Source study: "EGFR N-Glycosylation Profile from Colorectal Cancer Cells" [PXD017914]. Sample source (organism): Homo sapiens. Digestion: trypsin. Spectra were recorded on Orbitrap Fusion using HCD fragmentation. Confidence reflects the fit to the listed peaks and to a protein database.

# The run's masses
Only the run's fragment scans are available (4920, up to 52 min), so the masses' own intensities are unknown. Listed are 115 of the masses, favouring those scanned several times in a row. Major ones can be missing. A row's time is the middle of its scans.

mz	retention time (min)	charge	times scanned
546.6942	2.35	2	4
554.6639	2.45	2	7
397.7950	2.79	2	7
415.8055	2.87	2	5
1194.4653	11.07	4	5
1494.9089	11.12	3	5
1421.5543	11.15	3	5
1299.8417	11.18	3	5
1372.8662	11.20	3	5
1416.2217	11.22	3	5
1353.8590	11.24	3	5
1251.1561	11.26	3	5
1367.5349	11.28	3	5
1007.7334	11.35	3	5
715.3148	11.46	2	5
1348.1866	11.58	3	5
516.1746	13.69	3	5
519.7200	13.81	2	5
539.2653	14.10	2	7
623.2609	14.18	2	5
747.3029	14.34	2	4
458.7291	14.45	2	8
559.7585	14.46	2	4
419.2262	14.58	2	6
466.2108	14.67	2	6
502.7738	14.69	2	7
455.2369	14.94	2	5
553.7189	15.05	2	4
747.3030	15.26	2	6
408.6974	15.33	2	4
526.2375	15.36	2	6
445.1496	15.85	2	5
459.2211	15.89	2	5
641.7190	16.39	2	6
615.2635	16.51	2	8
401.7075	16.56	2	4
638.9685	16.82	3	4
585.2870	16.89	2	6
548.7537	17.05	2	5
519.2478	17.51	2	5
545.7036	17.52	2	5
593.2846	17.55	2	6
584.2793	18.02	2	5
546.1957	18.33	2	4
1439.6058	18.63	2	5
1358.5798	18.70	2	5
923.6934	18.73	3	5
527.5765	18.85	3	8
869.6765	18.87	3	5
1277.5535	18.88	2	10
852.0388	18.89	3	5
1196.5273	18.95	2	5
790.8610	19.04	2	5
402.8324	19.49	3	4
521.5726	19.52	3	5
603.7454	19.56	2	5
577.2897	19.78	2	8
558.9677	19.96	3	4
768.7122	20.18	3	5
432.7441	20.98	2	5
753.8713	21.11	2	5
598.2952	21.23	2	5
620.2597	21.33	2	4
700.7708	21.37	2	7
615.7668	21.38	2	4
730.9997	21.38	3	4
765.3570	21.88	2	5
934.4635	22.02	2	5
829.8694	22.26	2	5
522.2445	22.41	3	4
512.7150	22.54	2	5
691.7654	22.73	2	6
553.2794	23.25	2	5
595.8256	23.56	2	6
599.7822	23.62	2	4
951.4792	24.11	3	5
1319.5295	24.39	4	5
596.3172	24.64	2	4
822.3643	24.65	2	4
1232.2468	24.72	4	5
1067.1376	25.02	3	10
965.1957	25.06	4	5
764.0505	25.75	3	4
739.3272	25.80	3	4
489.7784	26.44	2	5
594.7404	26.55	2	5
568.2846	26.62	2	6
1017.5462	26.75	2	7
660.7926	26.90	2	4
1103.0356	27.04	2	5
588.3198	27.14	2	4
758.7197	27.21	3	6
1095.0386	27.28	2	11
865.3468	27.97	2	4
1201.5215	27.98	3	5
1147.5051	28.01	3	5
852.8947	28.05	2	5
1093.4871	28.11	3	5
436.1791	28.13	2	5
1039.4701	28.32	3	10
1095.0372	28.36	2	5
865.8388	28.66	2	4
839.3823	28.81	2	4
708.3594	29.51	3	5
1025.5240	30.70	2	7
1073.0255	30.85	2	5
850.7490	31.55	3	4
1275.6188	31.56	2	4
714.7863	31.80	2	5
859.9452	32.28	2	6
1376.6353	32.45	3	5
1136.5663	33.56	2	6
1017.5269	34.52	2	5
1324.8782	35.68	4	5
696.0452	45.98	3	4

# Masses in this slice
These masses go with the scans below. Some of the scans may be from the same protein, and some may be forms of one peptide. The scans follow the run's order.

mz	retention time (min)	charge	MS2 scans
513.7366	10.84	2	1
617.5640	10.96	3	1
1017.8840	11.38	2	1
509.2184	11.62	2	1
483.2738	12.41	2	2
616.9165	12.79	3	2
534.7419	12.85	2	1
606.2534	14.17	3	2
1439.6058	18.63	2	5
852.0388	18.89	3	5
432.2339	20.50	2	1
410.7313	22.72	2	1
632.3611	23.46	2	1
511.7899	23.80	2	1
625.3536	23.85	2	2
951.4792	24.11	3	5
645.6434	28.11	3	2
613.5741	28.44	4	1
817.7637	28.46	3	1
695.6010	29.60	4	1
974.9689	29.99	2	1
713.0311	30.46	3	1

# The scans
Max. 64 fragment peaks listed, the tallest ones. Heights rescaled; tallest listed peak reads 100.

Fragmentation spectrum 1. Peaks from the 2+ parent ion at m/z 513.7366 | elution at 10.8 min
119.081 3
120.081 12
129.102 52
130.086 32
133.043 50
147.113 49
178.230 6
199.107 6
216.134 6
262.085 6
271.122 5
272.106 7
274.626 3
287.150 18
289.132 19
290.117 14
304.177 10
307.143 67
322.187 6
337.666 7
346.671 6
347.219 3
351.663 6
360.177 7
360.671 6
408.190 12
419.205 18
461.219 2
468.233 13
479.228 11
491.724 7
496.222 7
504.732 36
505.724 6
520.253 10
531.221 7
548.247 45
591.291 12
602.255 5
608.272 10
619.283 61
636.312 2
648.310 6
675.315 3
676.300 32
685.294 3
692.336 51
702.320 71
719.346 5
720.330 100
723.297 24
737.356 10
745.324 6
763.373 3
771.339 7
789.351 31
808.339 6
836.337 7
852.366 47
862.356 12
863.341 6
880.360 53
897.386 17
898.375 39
Identified fragments:
m/z 720.330: b6
m/z 702.320: b6-H2O
m/z 307.143: y2
m/z 619.283: b5
m/z 880.360: b7
m/z 129.102: y1-H2O
m/z 692.336: a6
m/z 133.043: Imm-C(cam)
m/z 147.113: y1
m/z 852.366: a7
m/z 548.247: b4
m/z 504.732: precursor-H2O 2+
m/z 130.086: y1-NH3
m/z 723.297: y6
m/z 289.132: y2-H2O
m/z 287.150: b2-NH3
m/z 419.205: b3
m/z 290.117: y2-NH3
m/z 120.081: Imm-F
m/z 591.291: a5
m/z 862.356: b7-H2O
m/z 408.190: y3
m/z 479.228: y4
m/z 520.253: a4
m/z 608.272: y5
m/z 304.177: b2
m/z 531.221: b4-NH3
m/z 863.341: b7-NH3
m/z 262.085: TC(+57.02) internal
m/z 360.671: b6 2+
m/z 351.663: b6-H2O 2+
m/z 602.255: b5-NH3
m/z 274.626: b4 2+
m/z 461.219: y4-H2O
Likeliest peptide: FRDEATC(+57.02)K
Confidence in the match: 0.99
Alternative assignments: none close
From: Epidermal growth factor receptor (EGFR, P00533)

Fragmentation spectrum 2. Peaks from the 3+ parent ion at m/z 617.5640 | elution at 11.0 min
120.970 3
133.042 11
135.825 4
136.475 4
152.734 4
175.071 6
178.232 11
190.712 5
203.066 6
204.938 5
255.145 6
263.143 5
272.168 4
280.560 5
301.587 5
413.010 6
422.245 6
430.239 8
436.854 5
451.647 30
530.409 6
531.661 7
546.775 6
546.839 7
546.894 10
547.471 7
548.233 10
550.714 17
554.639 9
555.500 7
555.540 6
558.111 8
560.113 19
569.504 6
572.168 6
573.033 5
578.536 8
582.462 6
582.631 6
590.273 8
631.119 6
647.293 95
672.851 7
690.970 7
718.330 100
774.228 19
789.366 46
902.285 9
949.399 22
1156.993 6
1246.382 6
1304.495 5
Identified fragments:
m/z 718.330: y7
m/z 647.293: y6
m/z 789.366: y8
m/z 451.647: b7 2+
m/z 949.399: y9
m/z 774.228: b6
m/z 133.042: Imm-C(cam)
m/z 902.285: b7
m/z 430.239: y4
m/z 590.273: y5
m/z 531.661: b8 2+
m/z 572.168: C(+57.02)C(+57.02)HN internal
m/z 203.066: b2
m/z 255.145: y2-NH3
m/z 175.071: a2
m/z 272.168: y2
Likeliest peptide: SDC(+57.02)C(+57.02)HNQC(+57.02)AAGC(+57.02)TGPR
Confidence in the match: 0.99
Alternative assignments: none close
From: Epidermal growth factor receptor (EGFR, P00533)

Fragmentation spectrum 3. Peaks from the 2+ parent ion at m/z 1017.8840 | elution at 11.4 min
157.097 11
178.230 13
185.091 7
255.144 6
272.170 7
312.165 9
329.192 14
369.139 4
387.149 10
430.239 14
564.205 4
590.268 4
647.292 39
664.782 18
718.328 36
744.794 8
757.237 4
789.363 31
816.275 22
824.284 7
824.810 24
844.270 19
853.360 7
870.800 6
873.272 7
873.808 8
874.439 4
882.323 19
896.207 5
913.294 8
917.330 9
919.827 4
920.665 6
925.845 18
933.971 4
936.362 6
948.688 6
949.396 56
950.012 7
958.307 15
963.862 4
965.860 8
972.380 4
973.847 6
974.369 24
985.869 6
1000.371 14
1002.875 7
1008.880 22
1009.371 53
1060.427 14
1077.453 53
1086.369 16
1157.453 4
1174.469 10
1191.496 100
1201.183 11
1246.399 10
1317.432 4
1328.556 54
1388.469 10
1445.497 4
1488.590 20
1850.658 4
Against scan 2, this peptide measures about 184.08 Da heavier. Shared peaks include scan 2's y2, y4, y5, y6, y7, y8 and y9. Moved by the same mass: scan 2's b2 to 387.149 (b4 here), b6 to 958.307 (b8 here), b7 to 1086.369 (b9 here).
Identified fragments:
m/z 1191.496: y11
m/z 949.396: y9
m/z 1328.556: y12
m/z 1009.371: precursor-NH3 2+
m/z 1077.453: y10
m/z 647.292: y6
m/z 718.328: y7
m/z 789.363: y8
m/z 824.810: y14 2+
m/z 974.369: y17 2+
m/z 1008.880: precursor-H2O 2+
m/z 816.275: a7
m/z 1488.590: y13
m/z 882.323: y15 2+
m/z 844.270: b7
m/z 664.782: y12 2+
m/z 925.845: y16 2+
m/z 1086.369: b9
m/z 958.307: b8
m/z 430.239: y4
m/z 1060.427: y10-NH3
m/z 329.192: y3
m/z 157.097: a2
m/z 1388.469: b12
m/z 387.149: b4
m/z 1246.399: b10
m/z 1174.469: y11-NH3
m/z 312.165: y3-NH3
m/z 917.330: y16-NH3 2+
m/z 744.794: y13 2+
m/z 873.808: y15-NH3 2+
m/z 965.860: y17-NH3 2+
m/z 185.091: b2
m/z 272.170: y2
m/z 255.144: y2-NH3
m/z 1445.497: b13
m/z 1317.432: b11
m/z 1850.658: y16
m/z 590.268: y5
m/z 369.139: b4-H2O
m/z 757.237: PSDC(+57.02)C(+57.02)H internal
Likeliest peptide: SPSDC(+57.02)C(+57.02)HNQC(+57.02)AAGC(+57.02)TGPR
Confidence in the match: 0.99
Alternative assignments: none close
From: Epidermal growth factor receptor (EGFR, P00533)

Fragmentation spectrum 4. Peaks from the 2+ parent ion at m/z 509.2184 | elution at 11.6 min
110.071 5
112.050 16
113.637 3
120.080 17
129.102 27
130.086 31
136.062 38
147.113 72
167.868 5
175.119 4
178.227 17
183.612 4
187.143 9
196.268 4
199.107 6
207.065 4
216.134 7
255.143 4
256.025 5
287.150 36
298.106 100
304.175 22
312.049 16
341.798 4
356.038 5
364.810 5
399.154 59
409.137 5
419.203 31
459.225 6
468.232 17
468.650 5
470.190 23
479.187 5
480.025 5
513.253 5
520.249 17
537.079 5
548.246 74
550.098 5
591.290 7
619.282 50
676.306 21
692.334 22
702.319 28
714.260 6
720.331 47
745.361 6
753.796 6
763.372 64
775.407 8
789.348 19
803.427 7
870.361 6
Compared with scan 1, the neutral mass is about 9.04 Da lighter. Recurring here: scan 1's b2, b3, b4, b5, b6 and y1. Shifted by that mass: that scan's y2 to 298.106, y3 to 399.154, y4 to 470.190, y6 to 714.260.
Identified fragments:
m/z 298.106: y2
m/z 548.246: b4
m/z 147.113: y1
m/z 399.154: y3
m/z 619.282: b5
m/z 720.331: b6
m/z 287.150: b2-NH3
m/z 419.203: b3
m/z 130.086: y1-NH3
m/z 702.319: b6-H2O
m/z 129.102: y1-H2O
m/z 470.190: y4
m/z 304.175: b2
m/z 692.334: a6
m/z 120.080: Imm-F
m/z 520.249: a4
m/z 591.290: a5
m/z 870.361: y7
m/z 714.260: y6
Likeliest peptide: FRDEATC(+47.98)K
Confidence in the match: 0.90
Alternative assignments: none close
From: Epidermal growth factor receptor (EGFR, P00533)

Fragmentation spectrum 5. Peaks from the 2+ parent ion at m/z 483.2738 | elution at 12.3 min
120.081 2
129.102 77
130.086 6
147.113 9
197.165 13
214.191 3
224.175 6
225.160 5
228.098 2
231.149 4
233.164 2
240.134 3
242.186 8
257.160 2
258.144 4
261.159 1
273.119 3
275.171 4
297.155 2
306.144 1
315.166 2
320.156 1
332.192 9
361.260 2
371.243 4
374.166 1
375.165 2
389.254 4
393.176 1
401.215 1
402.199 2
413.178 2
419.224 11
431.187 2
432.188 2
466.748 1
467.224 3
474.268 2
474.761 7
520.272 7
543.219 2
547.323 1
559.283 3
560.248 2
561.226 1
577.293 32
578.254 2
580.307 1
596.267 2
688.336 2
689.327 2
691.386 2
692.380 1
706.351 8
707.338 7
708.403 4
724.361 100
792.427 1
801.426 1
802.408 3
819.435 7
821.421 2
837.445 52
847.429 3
Identified fragments:
m/z 724.361: y7
m/z 129.102: y1-H2O
m/z 837.445: y8
m/z 577.293: y6
m/z 419.224: y4
m/z 332.192: y3
m/z 147.113: y1
m/z 242.186: b2
m/z 706.351: y7-H2O
m/z 520.272: y5
m/z 474.761: precursor-NH3 2+
m/z 707.338: y7-NH3
m/z 819.435: b8
m/z 224.175: b2-H2O
m/z 130.086: y1-NH3
m/z 225.160: b2-NH3
m/z 275.171: y2
m/z 258.144: y2-NH3
m/z 371.243: b3-H2O
m/z 389.254: b3
m/z 559.283: y6-H2O
m/z 802.408: b8-NH3
m/z 214.191: a2
m/z 273.119: SGQ internal
m/z 257.160: y2-H2O
m/z 233.164: LF-CO internal
m/z 474.268: precursor-H2O 2+
m/z 402.199: y4-NH3
m/z 361.260: a3
m/z 315.166: y3-NH3
m/z 120.081: Imm-F
m/z 801.426: b8-H2O
m/z 401.215: y4-H2O
m/z 374.166: TSGQ internal
m/z 306.144: FGT internal
m/z 261.159: LF internal
m/z 547.323: b5
m/z 393.176: FGTS internal
Likeliest peptide: KLFGTSGQK
Confidence in the match: 0.99
Alternative assignments: none close
From: Epidermal growth factor receptor (EGFR, P00533)

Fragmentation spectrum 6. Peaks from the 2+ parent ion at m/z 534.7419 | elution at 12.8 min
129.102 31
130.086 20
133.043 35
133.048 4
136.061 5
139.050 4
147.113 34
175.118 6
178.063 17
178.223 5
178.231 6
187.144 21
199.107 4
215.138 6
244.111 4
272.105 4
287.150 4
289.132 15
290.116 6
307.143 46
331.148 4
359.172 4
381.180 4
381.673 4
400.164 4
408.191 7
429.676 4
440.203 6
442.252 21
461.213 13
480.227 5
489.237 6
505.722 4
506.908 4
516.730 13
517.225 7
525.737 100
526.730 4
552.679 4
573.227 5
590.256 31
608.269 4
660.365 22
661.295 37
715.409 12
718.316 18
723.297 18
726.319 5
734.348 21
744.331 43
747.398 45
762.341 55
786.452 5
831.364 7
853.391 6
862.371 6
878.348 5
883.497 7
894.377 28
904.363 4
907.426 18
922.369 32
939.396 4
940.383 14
Against scan 1, the neutral mass is about 42.01 Da heavier. Shared peaks include that scan's y1, y2, y3, y5 and y6. Shifted by that mass, divided by the ion's charge: scan 1's b3 to 461.213, b4 to 590.256, b5 to 661.295, b6 to 762.341, b6 2+ to 381.673.
Identified fragments:
m/z 525.737: precursor-H2O 2+
m/z 762.341: b6
m/z 307.143: y2
m/z 744.331: b6-H2O
m/z 661.295: b5
m/z 133.043: Imm-C(cam)
m/z 147.113: y1
m/z 922.369: b7
m/z 590.256: b4
m/z 129.102: y1-H2O
m/z 894.377: a7
m/z 734.348: a6
m/z 130.086: y1-NH3
m/z 723.297: y6
m/z 289.132: y2-H2O
m/z 461.213: b3
m/z 408.191: y3
m/z 290.116: y2-NH3
m/z 862.371: y7-NH3
m/z 440.203: y7 2+
m/z 573.227: b4-NH3
m/z 331.148: b5 2+
m/z 381.673: b6 2+
m/z 608.269: y5
m/z 904.363: b7-H2O
Likeliest peptide: (+42.01)-FRDEATC(+57.02)K
Confidence in the match: 0.90
Alternative assignments: none close
From: Epidermal growth factor receptor (EGFR, P00533)

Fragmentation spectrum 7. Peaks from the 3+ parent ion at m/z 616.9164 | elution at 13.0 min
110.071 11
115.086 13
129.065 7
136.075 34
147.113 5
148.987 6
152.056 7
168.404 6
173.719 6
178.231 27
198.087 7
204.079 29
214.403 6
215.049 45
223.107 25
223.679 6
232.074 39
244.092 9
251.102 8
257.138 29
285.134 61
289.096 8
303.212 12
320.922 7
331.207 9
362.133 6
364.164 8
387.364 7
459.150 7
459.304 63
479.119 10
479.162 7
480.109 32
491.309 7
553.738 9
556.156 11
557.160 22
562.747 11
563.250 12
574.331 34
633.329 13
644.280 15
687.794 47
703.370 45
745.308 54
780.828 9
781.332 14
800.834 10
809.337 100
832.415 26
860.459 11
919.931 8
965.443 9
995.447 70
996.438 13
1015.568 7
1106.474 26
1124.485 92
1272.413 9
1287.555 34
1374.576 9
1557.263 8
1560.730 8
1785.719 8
Identified fragments:
m/z 809.337: y14 2+
m/z 1124.485: y9
m/z 995.447: y8
m/z 459.304: y4
m/z 745.308: y12 2+
m/z 687.794: y11 2+
m/z 703.370: y6
m/z 232.074: b2
m/z 136.075: Imm-Y
m/z 574.331: y5
m/z 1287.555: y10
m/z 204.079: a2
m/z 1106.474: y9-H2O
m/z 832.415: y7
m/z 223.107: SY-CO internal
m/z 644.280: y10 2+
m/z 781.332: y13 2+ M+1
m/z 303.212: y2
m/z 563.250: y9 2+ M+1
m/z 562.747: y9 2+
m/z 553.738: y9-H2O 2+
m/z 1374.576: y11
m/z 780.828: y13 2+
m/z 244.092: GAD internal
m/z 289.096: b3
m/z 251.102: SY internal
m/z 129.065: GA internal
m/z 147.113: y1
Likeliest peptide: AC(+57.02)GADSYEM(+31.99)EEDGVRK
Confidence in the match: 0.90
Alternative assignments: none close
From: Epidermal growth factor receptor (EGFR, P00533)

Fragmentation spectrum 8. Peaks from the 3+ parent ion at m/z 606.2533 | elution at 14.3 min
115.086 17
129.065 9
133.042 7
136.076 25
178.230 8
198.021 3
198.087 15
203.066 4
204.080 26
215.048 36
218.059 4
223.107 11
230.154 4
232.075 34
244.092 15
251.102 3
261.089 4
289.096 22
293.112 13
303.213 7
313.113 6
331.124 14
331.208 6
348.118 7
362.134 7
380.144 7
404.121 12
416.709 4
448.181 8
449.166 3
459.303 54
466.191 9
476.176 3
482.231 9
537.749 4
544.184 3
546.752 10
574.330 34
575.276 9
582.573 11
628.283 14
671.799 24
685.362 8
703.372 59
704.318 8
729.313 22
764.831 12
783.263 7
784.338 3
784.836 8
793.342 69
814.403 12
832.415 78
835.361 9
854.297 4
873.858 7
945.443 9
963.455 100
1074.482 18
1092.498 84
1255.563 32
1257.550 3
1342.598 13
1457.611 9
Against scan 7, this peptide measures about 31.99 Da lighter. Shared peaks include scan 7's b2, b3, y2, y4, y5, y6 and y7. Moved by the same mass, divided by the ion's charge: that scan's y8 to 963.455, y9 to 1092.498, y9 2+ to 546.752, y10 to 1255.563, y10 2+ to 628.283.
Identified fragments:
m/z 963.455: y8
m/z 1092.498: y9
m/z 832.415: y7
m/z 793.342: y14 2+
m/z 703.372: y6
m/z 459.303: y4
m/z 232.075: b2
m/z 574.330: y5
m/z 1255.563: y10
m/z 204.080: a2
m/z 136.076: Imm-Y
m/z 671.799: y11 2+
m/z 729.313: y12 2+
m/z 289.096: b3
m/z 1074.482: y9-H2O
m/z 244.092: GAD internal
m/z 331.124: GADS internal
m/z 628.283: y10 2+
m/z 1342.598: y11
m/z 293.112: YE internal
m/z 814.403: y7-H2O
m/z 764.831: y13 2+
m/z 404.121: C(+57.02)GAD internal
m/z 223.107: SY-CO internal
m/z 582.573: y15 3+
m/z 546.752: y9 2+
m/z 945.443: y8-H2O
m/z 482.231: y8 2+
m/z 1457.611: y12
m/z 129.065: GA internal
m/z 685.362: y6-H2O
m/z 784.836: y14-NH3 2+
m/z 133.042: Imm-C(cam)
m/z 362.134: SYE-H2O internal
m/z 303.213: y2
m/z 380.144: SYE internal
m/z 416.709: y7 2+
m/z 203.066: DS internal
m/z 230.154: y4 2+
m/z 537.749: y9-H2O 2+
m/z 854.297: b8
m/z 261.089: EM internal
m/z 218.059: C(+57.02)G internal
m/z 784.338: y14-H2O 2+
m/z 251.102: SY internal
m/z 544.184: b6-H2O
Likeliest peptide: AC(+57.02)GADSYEMEEDGVRK
Confidence in the match: 0.99
Alternative assignments: none close
From: Epidermal growth factor receptor (EGFR, P00533)

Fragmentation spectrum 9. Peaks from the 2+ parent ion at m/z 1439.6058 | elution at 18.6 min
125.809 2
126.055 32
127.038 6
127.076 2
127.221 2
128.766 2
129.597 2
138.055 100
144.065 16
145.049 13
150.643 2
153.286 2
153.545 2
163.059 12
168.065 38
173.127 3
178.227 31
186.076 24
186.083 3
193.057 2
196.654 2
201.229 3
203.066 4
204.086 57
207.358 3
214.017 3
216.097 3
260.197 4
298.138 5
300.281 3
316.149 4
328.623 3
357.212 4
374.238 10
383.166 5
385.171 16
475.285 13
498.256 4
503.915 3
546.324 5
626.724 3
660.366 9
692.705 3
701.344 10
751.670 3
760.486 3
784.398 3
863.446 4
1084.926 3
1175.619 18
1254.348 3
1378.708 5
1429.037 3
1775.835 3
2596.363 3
Identified fragments:
m/z 138.055: ox HexNAc fragment
m/z 204.086: ox HexNAc
m/z 168.065: ox HexNAc-2H2O
m/z 186.076: ox HexNAc-H2O
m/z 1175.619: Y0
m/z 385.171: b4-H2O
m/z 144.065: ox HexNAc fragment
m/z 475.285: y4
m/z 701.344: b7
m/z 374.238: y3
m/z 660.366: y6
m/z 546.324: y5
m/z 298.138: b3-H2O
m/z 1378.708: Y1
m/z 316.149: b3
m/z 498.256: b5-H2O
m/z 260.197: y2
m/z 203.066: b2
m/z 357.212: y3-NH3
m/z 216.097: TN internal
Likeliest peptide: DSLSIN(+1702.58)ATNIK
Confidence in the match: 0.90
Alternative assignments: none close
From: Epidermal growth factor receptor (EGFR, P00533)

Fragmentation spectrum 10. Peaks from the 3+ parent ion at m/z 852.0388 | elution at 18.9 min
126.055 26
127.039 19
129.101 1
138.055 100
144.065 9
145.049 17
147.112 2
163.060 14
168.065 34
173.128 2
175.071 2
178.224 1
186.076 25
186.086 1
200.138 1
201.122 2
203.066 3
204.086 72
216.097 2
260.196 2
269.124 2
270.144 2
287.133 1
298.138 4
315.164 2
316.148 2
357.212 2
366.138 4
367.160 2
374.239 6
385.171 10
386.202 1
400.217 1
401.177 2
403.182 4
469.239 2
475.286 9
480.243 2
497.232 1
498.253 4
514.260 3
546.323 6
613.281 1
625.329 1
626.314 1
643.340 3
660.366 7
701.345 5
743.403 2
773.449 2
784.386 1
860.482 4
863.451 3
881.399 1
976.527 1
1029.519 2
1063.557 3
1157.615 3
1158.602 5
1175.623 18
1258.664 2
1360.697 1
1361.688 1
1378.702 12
Identified fragments:
m/z 138.055: ox HexNAc fragment
m/z 204.086: ox HexNAc
m/z 168.065: ox HexNAc-2H2O
m/z 186.076: ox HexNAc-H2O
m/z 1175.623: Y0
m/z 1378.702: Y1
m/z 385.171: b4-H2O
m/z 144.065: ox HexNAc fragment
m/z 475.286: y4
m/z 660.366: y6
m/z 546.323: y5
m/z 374.239: y3
m/z 701.345: b7
m/z 403.182: b4
m/z 498.253: b5-H2O
m/z 298.138: b3-H2O
m/z 366.138: ox HexHexNAc
m/z 860.482: y8
m/z 643.340: y6-NH3
m/z 203.066: b2
m/z 357.212: y3-NH3
m/z 173.128: SL-CO internal
m/z 216.097: TN internal
m/z 175.071: a2
m/z 260.196: y2
m/z 401.177: NATN internal
m/z 316.148: b3
m/z 269.124: NAT-H2O internal
m/z 201.122: SL internal
m/z 147.112: y1
m/z 315.164: SIN internal
m/z 773.449: y7
m/z 1029.519: b10
m/z 386.202: SINA internal
m/z 186.086: NA internal
m/z 784.386: b8-H2O
m/z 287.133: NAT internal
m/z 400.217: INAT internal
m/z 129.101: y1-H2O
m/z 613.281: b6-NH3
Likeliest peptide: DSLSIN(+1378.48)ATNIK
Confidence in the match: 0.90
Alternative assignments: none close
From: Epidermal growth factor receptor (EGFR, P00533)

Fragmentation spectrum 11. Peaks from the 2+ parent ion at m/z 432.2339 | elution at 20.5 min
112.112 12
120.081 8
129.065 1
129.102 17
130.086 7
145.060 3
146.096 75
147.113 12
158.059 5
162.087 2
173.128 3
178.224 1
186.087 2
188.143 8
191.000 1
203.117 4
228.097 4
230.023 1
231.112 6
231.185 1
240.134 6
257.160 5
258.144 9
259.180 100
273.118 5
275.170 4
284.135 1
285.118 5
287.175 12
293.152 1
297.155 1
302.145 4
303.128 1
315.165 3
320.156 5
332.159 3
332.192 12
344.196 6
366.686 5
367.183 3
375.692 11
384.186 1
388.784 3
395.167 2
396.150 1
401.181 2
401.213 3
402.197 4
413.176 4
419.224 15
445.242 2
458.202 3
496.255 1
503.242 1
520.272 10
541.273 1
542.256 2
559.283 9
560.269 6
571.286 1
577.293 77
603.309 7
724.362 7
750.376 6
Compared with scan 5, the neutral mass is about 102.08 Da lighter. The peaks in common include that scan's y1, y2, y3, y4, y5, y6 and y7. Moved by the same mass: scan 5's b3 to 287.175 (b2 here), b5 to 445.242 (b4 here).
Identified fragments:
m/z 259.180: a2
m/z 577.293: y6
m/z 129.102: y1-H2O
m/z 419.224: y4
m/z 332.192: y3
m/z 112.112: a1
m/z 147.113: y1
m/z 287.175: b2
m/z 520.272: y5
m/z 258.144: y2-NH3
m/z 559.283: y6-H2O
m/z 120.081: Imm-F
m/z 130.086: y1-NH3
m/z 724.362: y7
m/z 344.196: b3
m/z 560.269: y6-NH3
m/z 273.118: SGQ internal
m/z 257.160: y2-H2O
m/z 275.170: y2
m/z 402.197: y4-NH3
m/z 315.165: y3-NH3
m/z 145.060: SG internal
m/z 401.213: y4-H2O
m/z 445.242: b4
m/z 186.087: GQ internal
m/z 571.286: b6-H2O
m/z 503.242: y5-NH3
m/z 303.128: GTSG internal
Likeliest peptide: (+26.02)-LFGTSGQK
Confidence in the match: 0.80
Alternative assignments: none close
From: Epidermal growth factor receptor (EGFR, P00533), if the peptide is right

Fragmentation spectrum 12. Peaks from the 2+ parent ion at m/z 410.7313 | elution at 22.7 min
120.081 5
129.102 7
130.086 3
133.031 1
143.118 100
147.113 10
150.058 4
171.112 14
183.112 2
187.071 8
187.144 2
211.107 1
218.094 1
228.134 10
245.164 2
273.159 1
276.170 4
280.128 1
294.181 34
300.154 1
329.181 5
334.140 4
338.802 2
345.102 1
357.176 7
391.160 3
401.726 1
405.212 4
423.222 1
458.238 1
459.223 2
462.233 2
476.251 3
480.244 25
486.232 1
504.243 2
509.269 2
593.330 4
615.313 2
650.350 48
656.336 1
Identified fragments:
m/z 143.118: a2
m/z 650.350: y6
m/z 294.181: y2
m/z 480.244: y4
m/z 171.112: b2
m/z 147.113: y1
m/z 228.134: b3
m/z 187.071: GE internal
m/z 129.102: y1-H2O
m/z 357.176: GIGE internal
m/z 120.081: Imm-F
m/z 276.170: y2-H2O
m/z 593.330: y5
m/z 334.140: GEF internal
m/z 405.212: y3-H2O
m/z 130.086: y1-NH3
m/z 509.269: b6-H2O
m/z 462.233: y4-H2O
m/z 423.222: y3
m/z 300.154: IGE internal
m/z 656.336: b7-H2O
m/z 401.726: precursor-H2O 2+
Likeliest peptide: GIGIGEFK
Confidence in the match: 0.99
Alternative assignments: none close
From: Epidermal growth factor receptor (EGFR, P00533)

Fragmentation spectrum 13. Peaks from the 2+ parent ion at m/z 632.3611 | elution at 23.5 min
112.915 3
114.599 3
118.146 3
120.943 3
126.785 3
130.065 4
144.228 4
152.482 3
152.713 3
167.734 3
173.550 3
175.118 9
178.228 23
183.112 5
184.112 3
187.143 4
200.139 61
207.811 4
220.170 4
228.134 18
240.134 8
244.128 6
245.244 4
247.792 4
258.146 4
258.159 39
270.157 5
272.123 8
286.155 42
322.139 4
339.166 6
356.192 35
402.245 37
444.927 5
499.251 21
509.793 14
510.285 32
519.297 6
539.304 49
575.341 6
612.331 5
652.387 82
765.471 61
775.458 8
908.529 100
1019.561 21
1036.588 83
Identified fragments:
m/z 908.529: y8
m/z 1036.588: y9
m/z 652.387: y6
m/z 200.139: a2
m/z 765.471: y7
m/z 539.304: y5
m/z 402.245: y4
m/z 356.192: b3
m/z 510.285: y9-NH3 2+
m/z 499.251: b4
m/z 1019.561: y9-NH3
m/z 228.134: b2
m/z 509.793: y9-H2O 2+
m/z 175.118: y1
m/z 272.123: QE(+14.02) internal
m/z 244.128: QE(+14.02)-CO internal
m/z 339.166: b3-NH3
m/z 575.341: y10 2+
m/z 612.331: b5
m/z 270.157: y5 2+
Likeliest peptide: NLQE(+14.02)ILHGAVR
Confidence in the match: 0.90
Alternative assignments: none close
From: Epidermal growth factor receptor (EGFR, P00533)

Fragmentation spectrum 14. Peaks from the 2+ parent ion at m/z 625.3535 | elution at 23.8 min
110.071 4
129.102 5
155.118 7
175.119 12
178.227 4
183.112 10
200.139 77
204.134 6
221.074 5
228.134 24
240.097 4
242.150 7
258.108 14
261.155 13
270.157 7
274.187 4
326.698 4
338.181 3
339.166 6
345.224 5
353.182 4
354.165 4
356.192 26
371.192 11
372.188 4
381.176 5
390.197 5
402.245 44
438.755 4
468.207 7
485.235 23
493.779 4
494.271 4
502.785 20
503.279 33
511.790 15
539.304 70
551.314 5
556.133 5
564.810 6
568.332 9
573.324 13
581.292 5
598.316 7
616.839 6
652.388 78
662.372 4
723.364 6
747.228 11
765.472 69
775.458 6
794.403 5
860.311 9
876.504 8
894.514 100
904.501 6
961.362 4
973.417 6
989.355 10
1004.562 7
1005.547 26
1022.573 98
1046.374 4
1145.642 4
Relative to scan 13, the neutral mass is about 14.02 Da lighter. Shared peaks include that scan's b2, b3, y1, y4, y5, y5 2+, y6 and y7. Moved by the same mass, divided by the ion's charge: that scan's b4 to 485.235, b5 to 598.316, y8 to 894.514, y9 to 1022.573, y10 2+ to 568.332.
Identified fragments:
m/z 894.514: y8
m/z 1022.573: y9
m/z 652.388: y6
m/z 200.139: a2
m/z 539.304: y5
m/z 765.472: y7
m/z 402.245: y4
m/z 503.279: y9-NH3 2+
m/z 356.192: b3
m/z 1005.547: y9-NH3
m/z 228.134: b2
m/z 485.235: b4
m/z 502.785: y9-H2O 2+
m/z 511.790: y9 2+
m/z 258.108: QE internal
m/z 175.119: y1
m/z 371.192: LQE internal
m/z 568.332: y10 2+
m/z 876.504: y8-H2O
m/z 242.150: LQ internal
m/z 468.207: b4-NH3
m/z 270.157: y5 2+
m/z 1004.562: y9-H2O
m/z 598.316: b5
m/z 339.166: b3-NH3
m/z 616.839: precursor-NH3 2+
m/z 345.224: y3
m/z 581.292: b5-NH3
m/z 274.187: y2
m/z 240.097: QE-H2O internal
m/z 353.182: LQE-H2O internal
m/z 326.698: y6 2+
m/z 438.755: y8-H2O 2+
m/z 110.071: Imm-H
m/z 338.181: b3-H2O
Likeliest peptide: NLQEILHGAVR
Confidence in the match: 0.99
Alternative assignments: none close
From: Epidermal growth factor receptor (EGFR, P00533)

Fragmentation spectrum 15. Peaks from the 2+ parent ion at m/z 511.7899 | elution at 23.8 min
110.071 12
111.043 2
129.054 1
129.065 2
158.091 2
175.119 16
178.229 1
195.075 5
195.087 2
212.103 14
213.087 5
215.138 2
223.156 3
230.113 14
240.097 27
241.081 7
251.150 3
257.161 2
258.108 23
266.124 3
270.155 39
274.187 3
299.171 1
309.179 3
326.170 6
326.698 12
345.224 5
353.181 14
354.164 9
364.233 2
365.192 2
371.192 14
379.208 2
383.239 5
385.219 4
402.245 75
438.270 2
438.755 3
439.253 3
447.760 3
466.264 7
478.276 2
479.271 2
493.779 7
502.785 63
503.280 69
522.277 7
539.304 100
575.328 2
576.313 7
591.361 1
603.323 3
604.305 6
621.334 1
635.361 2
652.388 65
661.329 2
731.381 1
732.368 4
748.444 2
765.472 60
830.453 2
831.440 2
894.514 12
Against scan 14, the neutral mass is about 227.13 Da lighter. The peaks in common include scan 14's y3, y4, y5, y5 2+, y6, y6 2+, y7 and y8. Shifted by that mass: scan 14's b4 to 258.108 (b2 here), b5 to 371.192 (b3 here).
Identified fragments:
m/z 539.304: y5
m/z 402.245: y4
m/z 503.280: precursor-NH3 2+
m/z 652.388: y6
m/z 502.785: precursor-H2O 2+
m/z 765.472: y7
m/z 270.155: y5 2+
m/z 240.097: b2-H2O
m/z 258.108: b2
m/z 175.119: y1
m/z 371.192: b3
m/z 230.113: a2
m/z 353.181: b3-H2O
m/z 110.071: Imm-H
m/z 326.698: y6 2+
m/z 894.514: y8
m/z 354.164: b3-NH3
m/z 522.277: y5-NH3
m/z 466.264: b4-H2O
m/z 241.081: b2-NH3
m/z 604.305: b5-NH3
m/z 383.239: y7 2+
m/z 345.224: y3
m/z 732.368: b7-NH3
m/z 385.219: y4-NH3
m/z 251.150: LH internal
m/z 274.187: y2
m/z 439.253: y8-H2O 2+ M+1
m/z 603.323: b5-H2O
m/z 266.124: HGA internal
m/z 447.760: y8 2+
m/z 438.755: y8-H2O 2+
m/z 223.156: LH-CO internal
m/z 257.161: y2-NH3
m/z 635.361: y6-NH3
m/z 364.233: ILH internal
m/z 195.087: HG internal
m/z 365.192: HGAV internal
m/z 158.091: y1-NH3
m/z 661.329: b6-NH3
m/z 129.065: GA internal
m/z 748.444: y7-NH3
m/z 831.440: b8-NH3
m/z 379.208: LHGA internal
m/z 830.453: b8-H2O
m/z 731.381: b7-H2O
m/z 621.334: b5
Likeliest peptide: QEILHGAVR
Confidence in the match: 0.99
Alternative assignments: none close
From: Epidermal growth factor receptor (EGFR, P00533)

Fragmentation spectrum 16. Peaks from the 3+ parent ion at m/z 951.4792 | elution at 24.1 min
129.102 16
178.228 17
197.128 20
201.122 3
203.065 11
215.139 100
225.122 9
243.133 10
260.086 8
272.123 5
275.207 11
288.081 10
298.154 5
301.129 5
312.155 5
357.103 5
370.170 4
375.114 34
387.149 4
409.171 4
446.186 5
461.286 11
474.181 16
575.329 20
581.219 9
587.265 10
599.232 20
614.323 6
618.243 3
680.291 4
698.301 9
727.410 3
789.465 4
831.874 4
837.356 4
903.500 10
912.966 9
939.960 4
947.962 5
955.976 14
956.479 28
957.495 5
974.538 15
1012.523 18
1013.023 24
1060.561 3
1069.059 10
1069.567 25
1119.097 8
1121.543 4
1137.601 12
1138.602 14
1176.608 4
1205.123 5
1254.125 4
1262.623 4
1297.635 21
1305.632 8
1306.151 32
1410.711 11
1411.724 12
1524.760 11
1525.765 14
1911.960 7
Identified fragments:
m/z 215.139: a2
m/z 375.114: SDGD internal
m/z 956.479: y16 2+ M+1
m/z 1013.023: y17 2+ M+1
m/z 1297.635: y10
m/z 599.232: b6-H2O
m/z 575.329: y4
m/z 1012.523: y17 2+
m/z 129.102: y1-H2O
m/z 974.538: y8
m/z 955.976: y16 2+
m/z 1525.765: y12 M+1
m/z 1138.602: y9 M+1
m/z 1137.601: y9
m/z 1411.724: y11 M+1
m/z 203.065: SD internal
m/z 1524.760: y12
m/z 1410.711: y11
m/z 275.207: y2
m/z 461.286: y3
m/z 903.500: y7
m/z 243.133: b2
m/z 1069.059: y18 2+
m/z 288.081: DGD internal
m/z 225.122: b2-H2O
m/z 698.301: b7-H2O
m/z 260.086: SDG internal
m/z 1305.632: y23 2+
m/z 312.155: b3-H2O
m/z 301.129: NW internal
m/z 272.123: GDV internal
m/z 387.149: DGDV internal
m/z 789.465: y6
m/z 201.122: IS internal
m/z 1060.561: y18-NH3 2+
Likeliest peptide: EISDGDVIISGNKNLC(+57.02)YANTINWKK
Confidence in the match: 0.99
Alternative assignments: none close
From: Epidermal growth factor receptor (EGFR, P00533)

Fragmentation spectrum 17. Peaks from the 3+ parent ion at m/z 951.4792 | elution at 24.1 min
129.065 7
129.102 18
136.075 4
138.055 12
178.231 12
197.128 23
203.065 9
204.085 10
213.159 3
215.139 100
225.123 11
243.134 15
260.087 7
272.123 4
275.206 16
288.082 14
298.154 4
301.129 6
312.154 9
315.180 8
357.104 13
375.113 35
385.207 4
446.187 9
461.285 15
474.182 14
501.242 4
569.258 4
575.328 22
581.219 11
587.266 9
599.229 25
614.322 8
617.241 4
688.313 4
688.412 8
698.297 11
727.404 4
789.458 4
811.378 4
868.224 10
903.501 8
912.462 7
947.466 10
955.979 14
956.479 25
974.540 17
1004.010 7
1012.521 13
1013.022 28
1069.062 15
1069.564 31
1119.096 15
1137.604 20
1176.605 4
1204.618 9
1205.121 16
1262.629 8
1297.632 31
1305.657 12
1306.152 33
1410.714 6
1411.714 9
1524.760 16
Same precursor as scan 16 and at about the same time. Shared peaks include scan 16's y9, y10, y11, y12, y16 2+, y17 2+, y18 2+ and y23 2+.
Identified fragments:
m/z 215.139: a2
m/z 375.113: SDGD internal
m/z 1306.152: y23 2+ M+1
m/z 1069.564: y18 2+ M+1
m/z 1297.632: y10
m/z 1013.022: y17 2+ M+1
m/z 956.479: y16 2+ M+1
m/z 599.229: b6-H2O
m/z 575.328: y4
m/z 1137.604: y9
m/z 129.102: y1-H2O
m/z 974.540: y8
m/z 1524.760: y12
m/z 275.206: y2
m/z 1205.121: y21 2+ M+1
m/z 461.285: y3
m/z 1069.062: y18 2+
m/z 243.134: b2
m/z 955.979: y16 2+
m/z 288.082: DGD internal
m/z 1012.521: y17 2+
m/z 1305.657: y23 2+
m/z 698.297: b7-H2O
m/z 225.123: b2-H2O
m/z 947.466: y16-NH3 2+
m/z 1411.714: y11 M+1
m/z 1204.618: y21 2+
m/z 203.065: SD internal
m/z 312.154: b3-H2O
m/z 315.180: WK internal
m/z 903.501: y7
m/z 688.412: y5
m/z 912.462: y15 2+
m/z 1004.010: y17-NH3 2+
m/z 260.087: SDG internal
m/z 1410.714: y11
m/z 301.129: NW internal
m/z 617.241: b6
m/z 385.207: GDVI internal
m/z 272.123: GDV internal
m/z 811.378: b8-H2O
m/z 136.075: Imm-Y
m/z 789.458: y6
m/z 213.159: VI internal
Likeliest peptide: EISDGDVIISGNKNLC(+57.02)YANTINWKK
Confidence in the match: 0.99
Alternative assignments: none close
From: Epidermal growth factor receptor (EGFR, P00533)

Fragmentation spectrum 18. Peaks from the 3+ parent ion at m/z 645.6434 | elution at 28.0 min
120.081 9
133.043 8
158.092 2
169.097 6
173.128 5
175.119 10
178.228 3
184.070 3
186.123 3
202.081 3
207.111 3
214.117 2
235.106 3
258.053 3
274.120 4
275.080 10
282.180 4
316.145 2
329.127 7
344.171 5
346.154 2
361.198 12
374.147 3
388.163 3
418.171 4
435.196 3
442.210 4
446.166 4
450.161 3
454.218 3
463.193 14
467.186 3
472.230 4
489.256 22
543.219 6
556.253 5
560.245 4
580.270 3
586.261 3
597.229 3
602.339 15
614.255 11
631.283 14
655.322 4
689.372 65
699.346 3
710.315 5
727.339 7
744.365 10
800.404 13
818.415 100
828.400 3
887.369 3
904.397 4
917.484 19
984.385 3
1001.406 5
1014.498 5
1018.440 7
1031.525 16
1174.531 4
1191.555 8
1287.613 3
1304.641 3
Identified fragments:
m/z 818.415: y6
m/z 689.372: y5
m/z 489.256: y3
m/z 917.484: y7
m/z 1031.525: y8
m/z 602.339: y4
m/z 631.283: b6
m/z 463.193: b4
m/z 800.404: y6-H2O
m/z 361.198: y2
m/z 614.255: b6-NH3
m/z 275.080: C(+57.02)N internal
m/z 175.119: y1
m/z 744.365: b7
m/z 120.081: Imm-F
m/z 133.043: Imm-C(cam)
m/z 1191.555: y9
m/z 727.339: b7-NH3
m/z 1018.440: b9
m/z 543.219: b5-NH3
m/z 169.097: PA internal
m/z 1014.498: y8-NH3
m/z 344.171: y2-NH3
m/z 1001.406: b9-NH3
m/z 556.253: PALC(+57.02)N internal
m/z 472.230: y3-NH3
m/z 282.180: PAL internal
m/z 442.210: PALC(+57.02) internal
m/z 446.166: b4-NH3
m/z 560.245: b5
m/z 274.120: LC(+57.02) internal
m/z 1174.531: y9-NH3
m/z 655.322: PALC(+57.02)NV internal
m/z 904.397: b8
m/z 374.147: C(+57.02)NV internal
m/z 186.123: NV-CO internal
m/z 1304.641: y10
m/z 435.196: a4
m/z 184.070: SN-H2O internal
m/z 207.111: a2
m/z 388.163: LC(+57.02)N internal
m/z 887.369: b8-NH3
m/z 202.081: SN internal
m/z 235.106: b2
m/z 1287.613: y10-NH3
m/z 214.117: NV internal
m/z 158.092: y1-NH3
Likeliest peptide: FSNNPALC(+57.02)NVESIQWR
Confidence in the match: 0.99
Alternative assignments: none close
From: Epidermal growth factor receptor (EGFR, P00533)

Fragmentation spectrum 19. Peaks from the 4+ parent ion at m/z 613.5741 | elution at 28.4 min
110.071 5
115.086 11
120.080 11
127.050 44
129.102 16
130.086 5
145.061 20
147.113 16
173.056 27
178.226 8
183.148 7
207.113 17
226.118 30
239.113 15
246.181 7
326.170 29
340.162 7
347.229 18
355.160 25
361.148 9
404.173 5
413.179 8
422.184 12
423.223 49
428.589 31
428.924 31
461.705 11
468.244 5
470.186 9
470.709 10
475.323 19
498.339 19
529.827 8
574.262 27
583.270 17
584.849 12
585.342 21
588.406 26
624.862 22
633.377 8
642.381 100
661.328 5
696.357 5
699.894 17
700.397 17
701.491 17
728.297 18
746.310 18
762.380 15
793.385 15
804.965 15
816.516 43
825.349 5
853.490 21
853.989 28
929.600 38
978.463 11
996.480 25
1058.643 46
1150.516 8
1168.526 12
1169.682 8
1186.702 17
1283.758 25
Identified fragments:
m/z 642.381: y11 2+
m/z 423.223: PPLD internal
m/z 1058.643: y9
m/z 816.516: y7
m/z 929.600: y8
m/z 428.924: y11 3+ M+1
m/z 428.589: y11 3+
m/z 226.118: PQ internal
m/z 326.170: PLD internal
m/z 853.989: y15 2+ M+1
m/z 173.056: b2
m/z 588.406: y5
m/z 355.160: PQE internal
m/z 1283.758: y11
m/z 853.490: y15 2+
m/z 585.342: y10-NH3 2+
m/z 145.061: a2
m/z 475.323: y4
m/z 746.310: b7
m/z 728.297: b7-H2O
m/z 347.229: y3
m/z 700.397: y12 2+ M+1
m/z 701.491: y6
m/z 583.270: PQELD internal
m/z 699.894: y12 2+
m/z 1186.702: y10
m/z 129.102: y1-H2O
m/z 147.113: y1
m/z 239.113: TH internal
m/z 804.965: y14 2+
m/z 584.849: y10-H2O 2+
m/z 422.184: b8 2+
m/z 1168.526: b11
m/z 120.080: Imm-F
m/z 461.705: b9-H2O 2+
m/z 470.709: b9 2+
m/z 470.186: DPQE internal
m/z 529.827: y9 2+
m/z 413.179: b8-H2O 2+
m/z 1150.516: b11-H2O
m/z 1169.682: y10-NH3
m/z 633.377: y11-H2O 2+
m/z 340.162: THT internal
m/z 246.181: y2
m/z 130.086: y1-NH3
m/z 468.244: PQEL internal
m/z 110.071: Imm-H
m/z 825.349: b8-H2O
m/z 696.357: PQELDI internal
Likeliest peptide: GDSFTHTPPLDPQELDILKTVK
Confidence in the match: 0.99
Alternative assignments: none close
From: Epidermal growth factor receptor (EGFR, P00533)

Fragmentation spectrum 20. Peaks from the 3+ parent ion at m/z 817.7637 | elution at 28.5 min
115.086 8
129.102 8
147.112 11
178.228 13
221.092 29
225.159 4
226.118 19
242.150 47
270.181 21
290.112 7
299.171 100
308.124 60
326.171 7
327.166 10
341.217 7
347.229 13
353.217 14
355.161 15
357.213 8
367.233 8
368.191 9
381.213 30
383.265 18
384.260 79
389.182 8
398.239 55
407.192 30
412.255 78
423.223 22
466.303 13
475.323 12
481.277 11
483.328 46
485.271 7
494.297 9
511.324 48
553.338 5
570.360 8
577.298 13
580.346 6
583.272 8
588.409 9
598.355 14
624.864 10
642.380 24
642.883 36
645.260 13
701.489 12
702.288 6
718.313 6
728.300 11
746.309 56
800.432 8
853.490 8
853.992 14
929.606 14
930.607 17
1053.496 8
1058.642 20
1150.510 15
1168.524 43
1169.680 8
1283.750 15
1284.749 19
The same neutral mass as scan 19, at another charge and at about the same time. Shared peaks include that scan's y4, y5, y6, y8, y9, y11, y11 2+ and y15 2+.
Identified fragments:
m/z 746.309: b7
m/z 1168.524: b11
m/z 642.883: y11 2+ M+1
m/z 642.380: y11 2+
m/z 423.223: PPLD internal
m/z 1058.642: y9
m/z 1284.749: y11 M+1
m/z 930.607: y8 M+1
m/z 1283.750: y11
m/z 355.161: PQE internal
m/z 1150.510: b11-H2O
m/z 929.606: y8
m/z 853.992: y15 2+ M+1
m/z 645.260: b6
m/z 347.229: y3
m/z 475.323: y4
m/z 701.489: y6
m/z 728.300: b7-H2O
m/z 147.112: y1
m/z 588.409: y5
m/z 853.490: y15 2+
m/z 1053.496: b10
m/z 129.102: y1-H2O
m/z 1169.680: y10-NH3
m/z 583.272: PQELD internal
m/z 326.171: PLD internal
m/z 718.313: a7
Likeliest peptide: GDSFTHTPPLDPQELDILKTVK
Confidence in the match: 0.99
Alternative assignments: none close
From: Epidermal growth factor receptor (EGFR, P00533)

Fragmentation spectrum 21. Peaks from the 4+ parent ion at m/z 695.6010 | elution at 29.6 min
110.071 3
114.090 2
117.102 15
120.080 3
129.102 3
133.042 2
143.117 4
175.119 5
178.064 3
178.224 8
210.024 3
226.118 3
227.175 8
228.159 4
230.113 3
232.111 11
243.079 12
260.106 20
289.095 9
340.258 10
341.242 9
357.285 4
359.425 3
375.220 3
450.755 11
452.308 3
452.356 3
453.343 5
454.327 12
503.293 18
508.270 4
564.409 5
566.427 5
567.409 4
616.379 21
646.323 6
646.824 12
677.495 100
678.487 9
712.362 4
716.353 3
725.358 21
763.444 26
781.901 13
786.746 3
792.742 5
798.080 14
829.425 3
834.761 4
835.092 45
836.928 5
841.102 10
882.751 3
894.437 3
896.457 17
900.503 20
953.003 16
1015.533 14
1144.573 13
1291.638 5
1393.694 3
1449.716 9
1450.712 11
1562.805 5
Identified fragments:
m/z 763.444: y6
m/z 616.379: y5
m/z 725.358: y12 2+
m/z 260.106: b2
m/z 900.503: y7
m/z 503.293: y4
m/z 896.457: y15 2+
m/z 953.003: y16 2+
m/z 798.080: y21 3+
m/z 1015.533: y8
m/z 1144.573: y9
m/z 781.901: y13 2+
m/z 1450.712: y12 M+1
m/z 450.755: y7 2+
m/z 232.111: a2
m/z 1449.716: y12
m/z 289.095: C(+57.02)Q internal
m/z 646.323: y10 2+
m/z 836.928: y14-H2O 2+
m/z 1291.638: y10
m/z 175.119: y1
m/z 1562.805: y13
m/z 508.270: y8 2+
m/z 716.353: y12-H2O 2+
m/z 110.071: Imm-H
m/z 230.113: TQ internal
m/z 120.080: Imm-F
m/z 133.042: Imm-C(cam)
Likeliest peptide: VC(+57.02)QGTSNKLTQLGTFEDHFLSLQR
Confidence in the match: 0.99
Alternative assignments: none close
From: Epidermal growth factor receptor (EGFR, P00533)

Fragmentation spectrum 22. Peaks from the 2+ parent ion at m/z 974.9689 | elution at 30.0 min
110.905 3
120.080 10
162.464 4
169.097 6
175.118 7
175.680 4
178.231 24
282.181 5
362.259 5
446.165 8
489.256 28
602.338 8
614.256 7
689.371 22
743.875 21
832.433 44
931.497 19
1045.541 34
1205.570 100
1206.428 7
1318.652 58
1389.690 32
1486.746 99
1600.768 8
Relative to scan 18, this peptide measures about 14.01 Da heavier. Shared peaks include that scan's y1, y3, y4 and y5. Shifted by that mass: scan 18's y6 to 832.433, y7 to 931.497, y8 to 1045.541, y9 to 1205.570, y10 to 1318.652.
Identified fragments:
m/z 1205.570: y9
m/z 1486.746: y12
m/z 1318.652: y10
m/z 832.433: y6
m/z 1045.541: y8
m/z 1389.690: y11
m/z 489.256: y3
m/z 689.371: y5
m/z 743.875: y12 2+
m/z 931.497: y7
m/z 120.080: Imm-F
m/z 602.338: y4
m/z 446.165: b4-NH3
m/z 614.256: b6-NH3
m/z 175.118: y1
m/z 169.097: PA internal
m/z 282.181: PAL internal
Likeliest peptide: FSNNPALC(+57.02)NVE(+14.02)SIQWR
Confidence in the match: 0.90
Alternative assignments: none close
From: Epidermal growth factor receptor (EGFR, P00533)

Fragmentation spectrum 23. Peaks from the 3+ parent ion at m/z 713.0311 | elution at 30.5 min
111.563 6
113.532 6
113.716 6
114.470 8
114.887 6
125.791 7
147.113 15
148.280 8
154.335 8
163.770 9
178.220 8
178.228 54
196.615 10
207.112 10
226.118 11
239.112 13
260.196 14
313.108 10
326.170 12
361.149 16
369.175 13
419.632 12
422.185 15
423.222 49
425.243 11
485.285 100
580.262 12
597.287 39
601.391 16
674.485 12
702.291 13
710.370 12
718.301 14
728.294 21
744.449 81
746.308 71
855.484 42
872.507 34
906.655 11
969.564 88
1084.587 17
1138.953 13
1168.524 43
Against scan 19, this peptide measures about 314.20 Da lighter. Shared peaks include that scan's b7, b8 2+, b11 and y1. Shifted by that mass, divided by the ion's charge: that scan's y9 to 744.449 (y6 here), y10 to 872.507 (y7 here), y11 to 969.564 (y8 here), y11 2+ to 485.285 (y8 2+ here).
Identified fragments:
m/z 485.285: y8 2+
m/z 969.564: y8
m/z 744.449: y6
m/z 746.308: b7
m/z 423.222: PPLD internal
m/z 1168.524: b11
m/z 855.484: y7-NH3
m/z 597.287: PQE(+14.02)LD internal
m/z 872.507: y7
m/z 728.294: b7-H2O
m/z 1084.587: y9
m/z 601.391: y5
m/z 147.113: y1
m/z 422.185: b8 2+
m/z 260.196: y2
m/z 369.175: PQE(+14.02) internal
m/z 239.112: TH internal
m/z 710.370: PQE(+14.02)LDI internal
m/z 326.170: PLD internal
m/z 226.118: PQ internal
Likeliest peptide: GDSFTHTPPLDPQE(+14.02)LDILK
Confidence in the match: 0.90
Alternative assignments: none close
From: Epidermal growth factor receptor (EGFR, P00533)

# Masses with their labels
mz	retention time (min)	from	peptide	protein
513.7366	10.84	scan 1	FRDEATC(+57.02)K	EGFR
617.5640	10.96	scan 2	SDC(+57.02)C(+57.02)HNQC(+57.02)AAGC(+57.02)TGPR	EGFR
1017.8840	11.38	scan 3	SPSDC(+57.02)C(+57.02)HNQC(+57.02)AAGC(+57.02)TGPR	EGFR
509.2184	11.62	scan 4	FRDEATC(+47.98)K	EGFR
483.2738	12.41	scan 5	KLFGTSGQK	EGFR
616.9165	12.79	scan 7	AC(+57.02)GADSYEM(+31.99)EEDGVRK	EGFR
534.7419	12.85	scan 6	(+42.01)-FRDEATC(+57.02)K	EGFR
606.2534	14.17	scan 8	AC(+57.02)GADSYEMEEDGVRK	EGFR
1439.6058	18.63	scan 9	DSLSIN(+1702.58)ATNIK	EGFR
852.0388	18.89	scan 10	DSLSIN(+1378.48)ATNIK	EGFR
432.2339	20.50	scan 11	(+26.02)-LFGTSGQK (uncertain)	EGFR, if the peptide is right
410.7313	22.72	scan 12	GIGIGEFK	EGFR
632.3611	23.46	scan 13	NLQE(+14.02)ILHGAVR	EGFR
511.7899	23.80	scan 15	QEILHGAVR	EGFR
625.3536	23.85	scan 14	NLQEILHGAVR	EGFR
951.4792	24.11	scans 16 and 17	EISDGDVIISGNKNLC(+57.02)YANTINWKK	EGFR
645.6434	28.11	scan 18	FSNNPALC(+57.02)NVESIQWR	EGFR
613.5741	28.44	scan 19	GDSFTHTPPLDPQELDILKTVK	EGFR
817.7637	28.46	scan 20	GDSFTHTPPLDPQELDILKTVK	EGFR
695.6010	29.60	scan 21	VC(+57.02)QGTSNKLTQLGTFEDHFLSLQR	EGFR
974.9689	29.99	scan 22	FSNNPALC(+57.02)NVE(+14.02)SIQWR	EGFR
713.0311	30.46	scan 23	GDSFTHTPPLDPQE(+14.02)LDILK	EGFR

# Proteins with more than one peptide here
- Scans 1, 2, 3, 4, 5, 6, 7, 8, 9, 10, 12, 13, 14, 15, 16, 17, 18, 19, 20, 21, 22 and 23: 14 peptides of Epidermal growth factor receptor (EGFR, P00533). These scans cover residues 30-53, 139-165, 227-244, 254-261, 310-325, 339-357, 378-399 and 455-487 of its 1210 residues. Scan 11 may belong here too.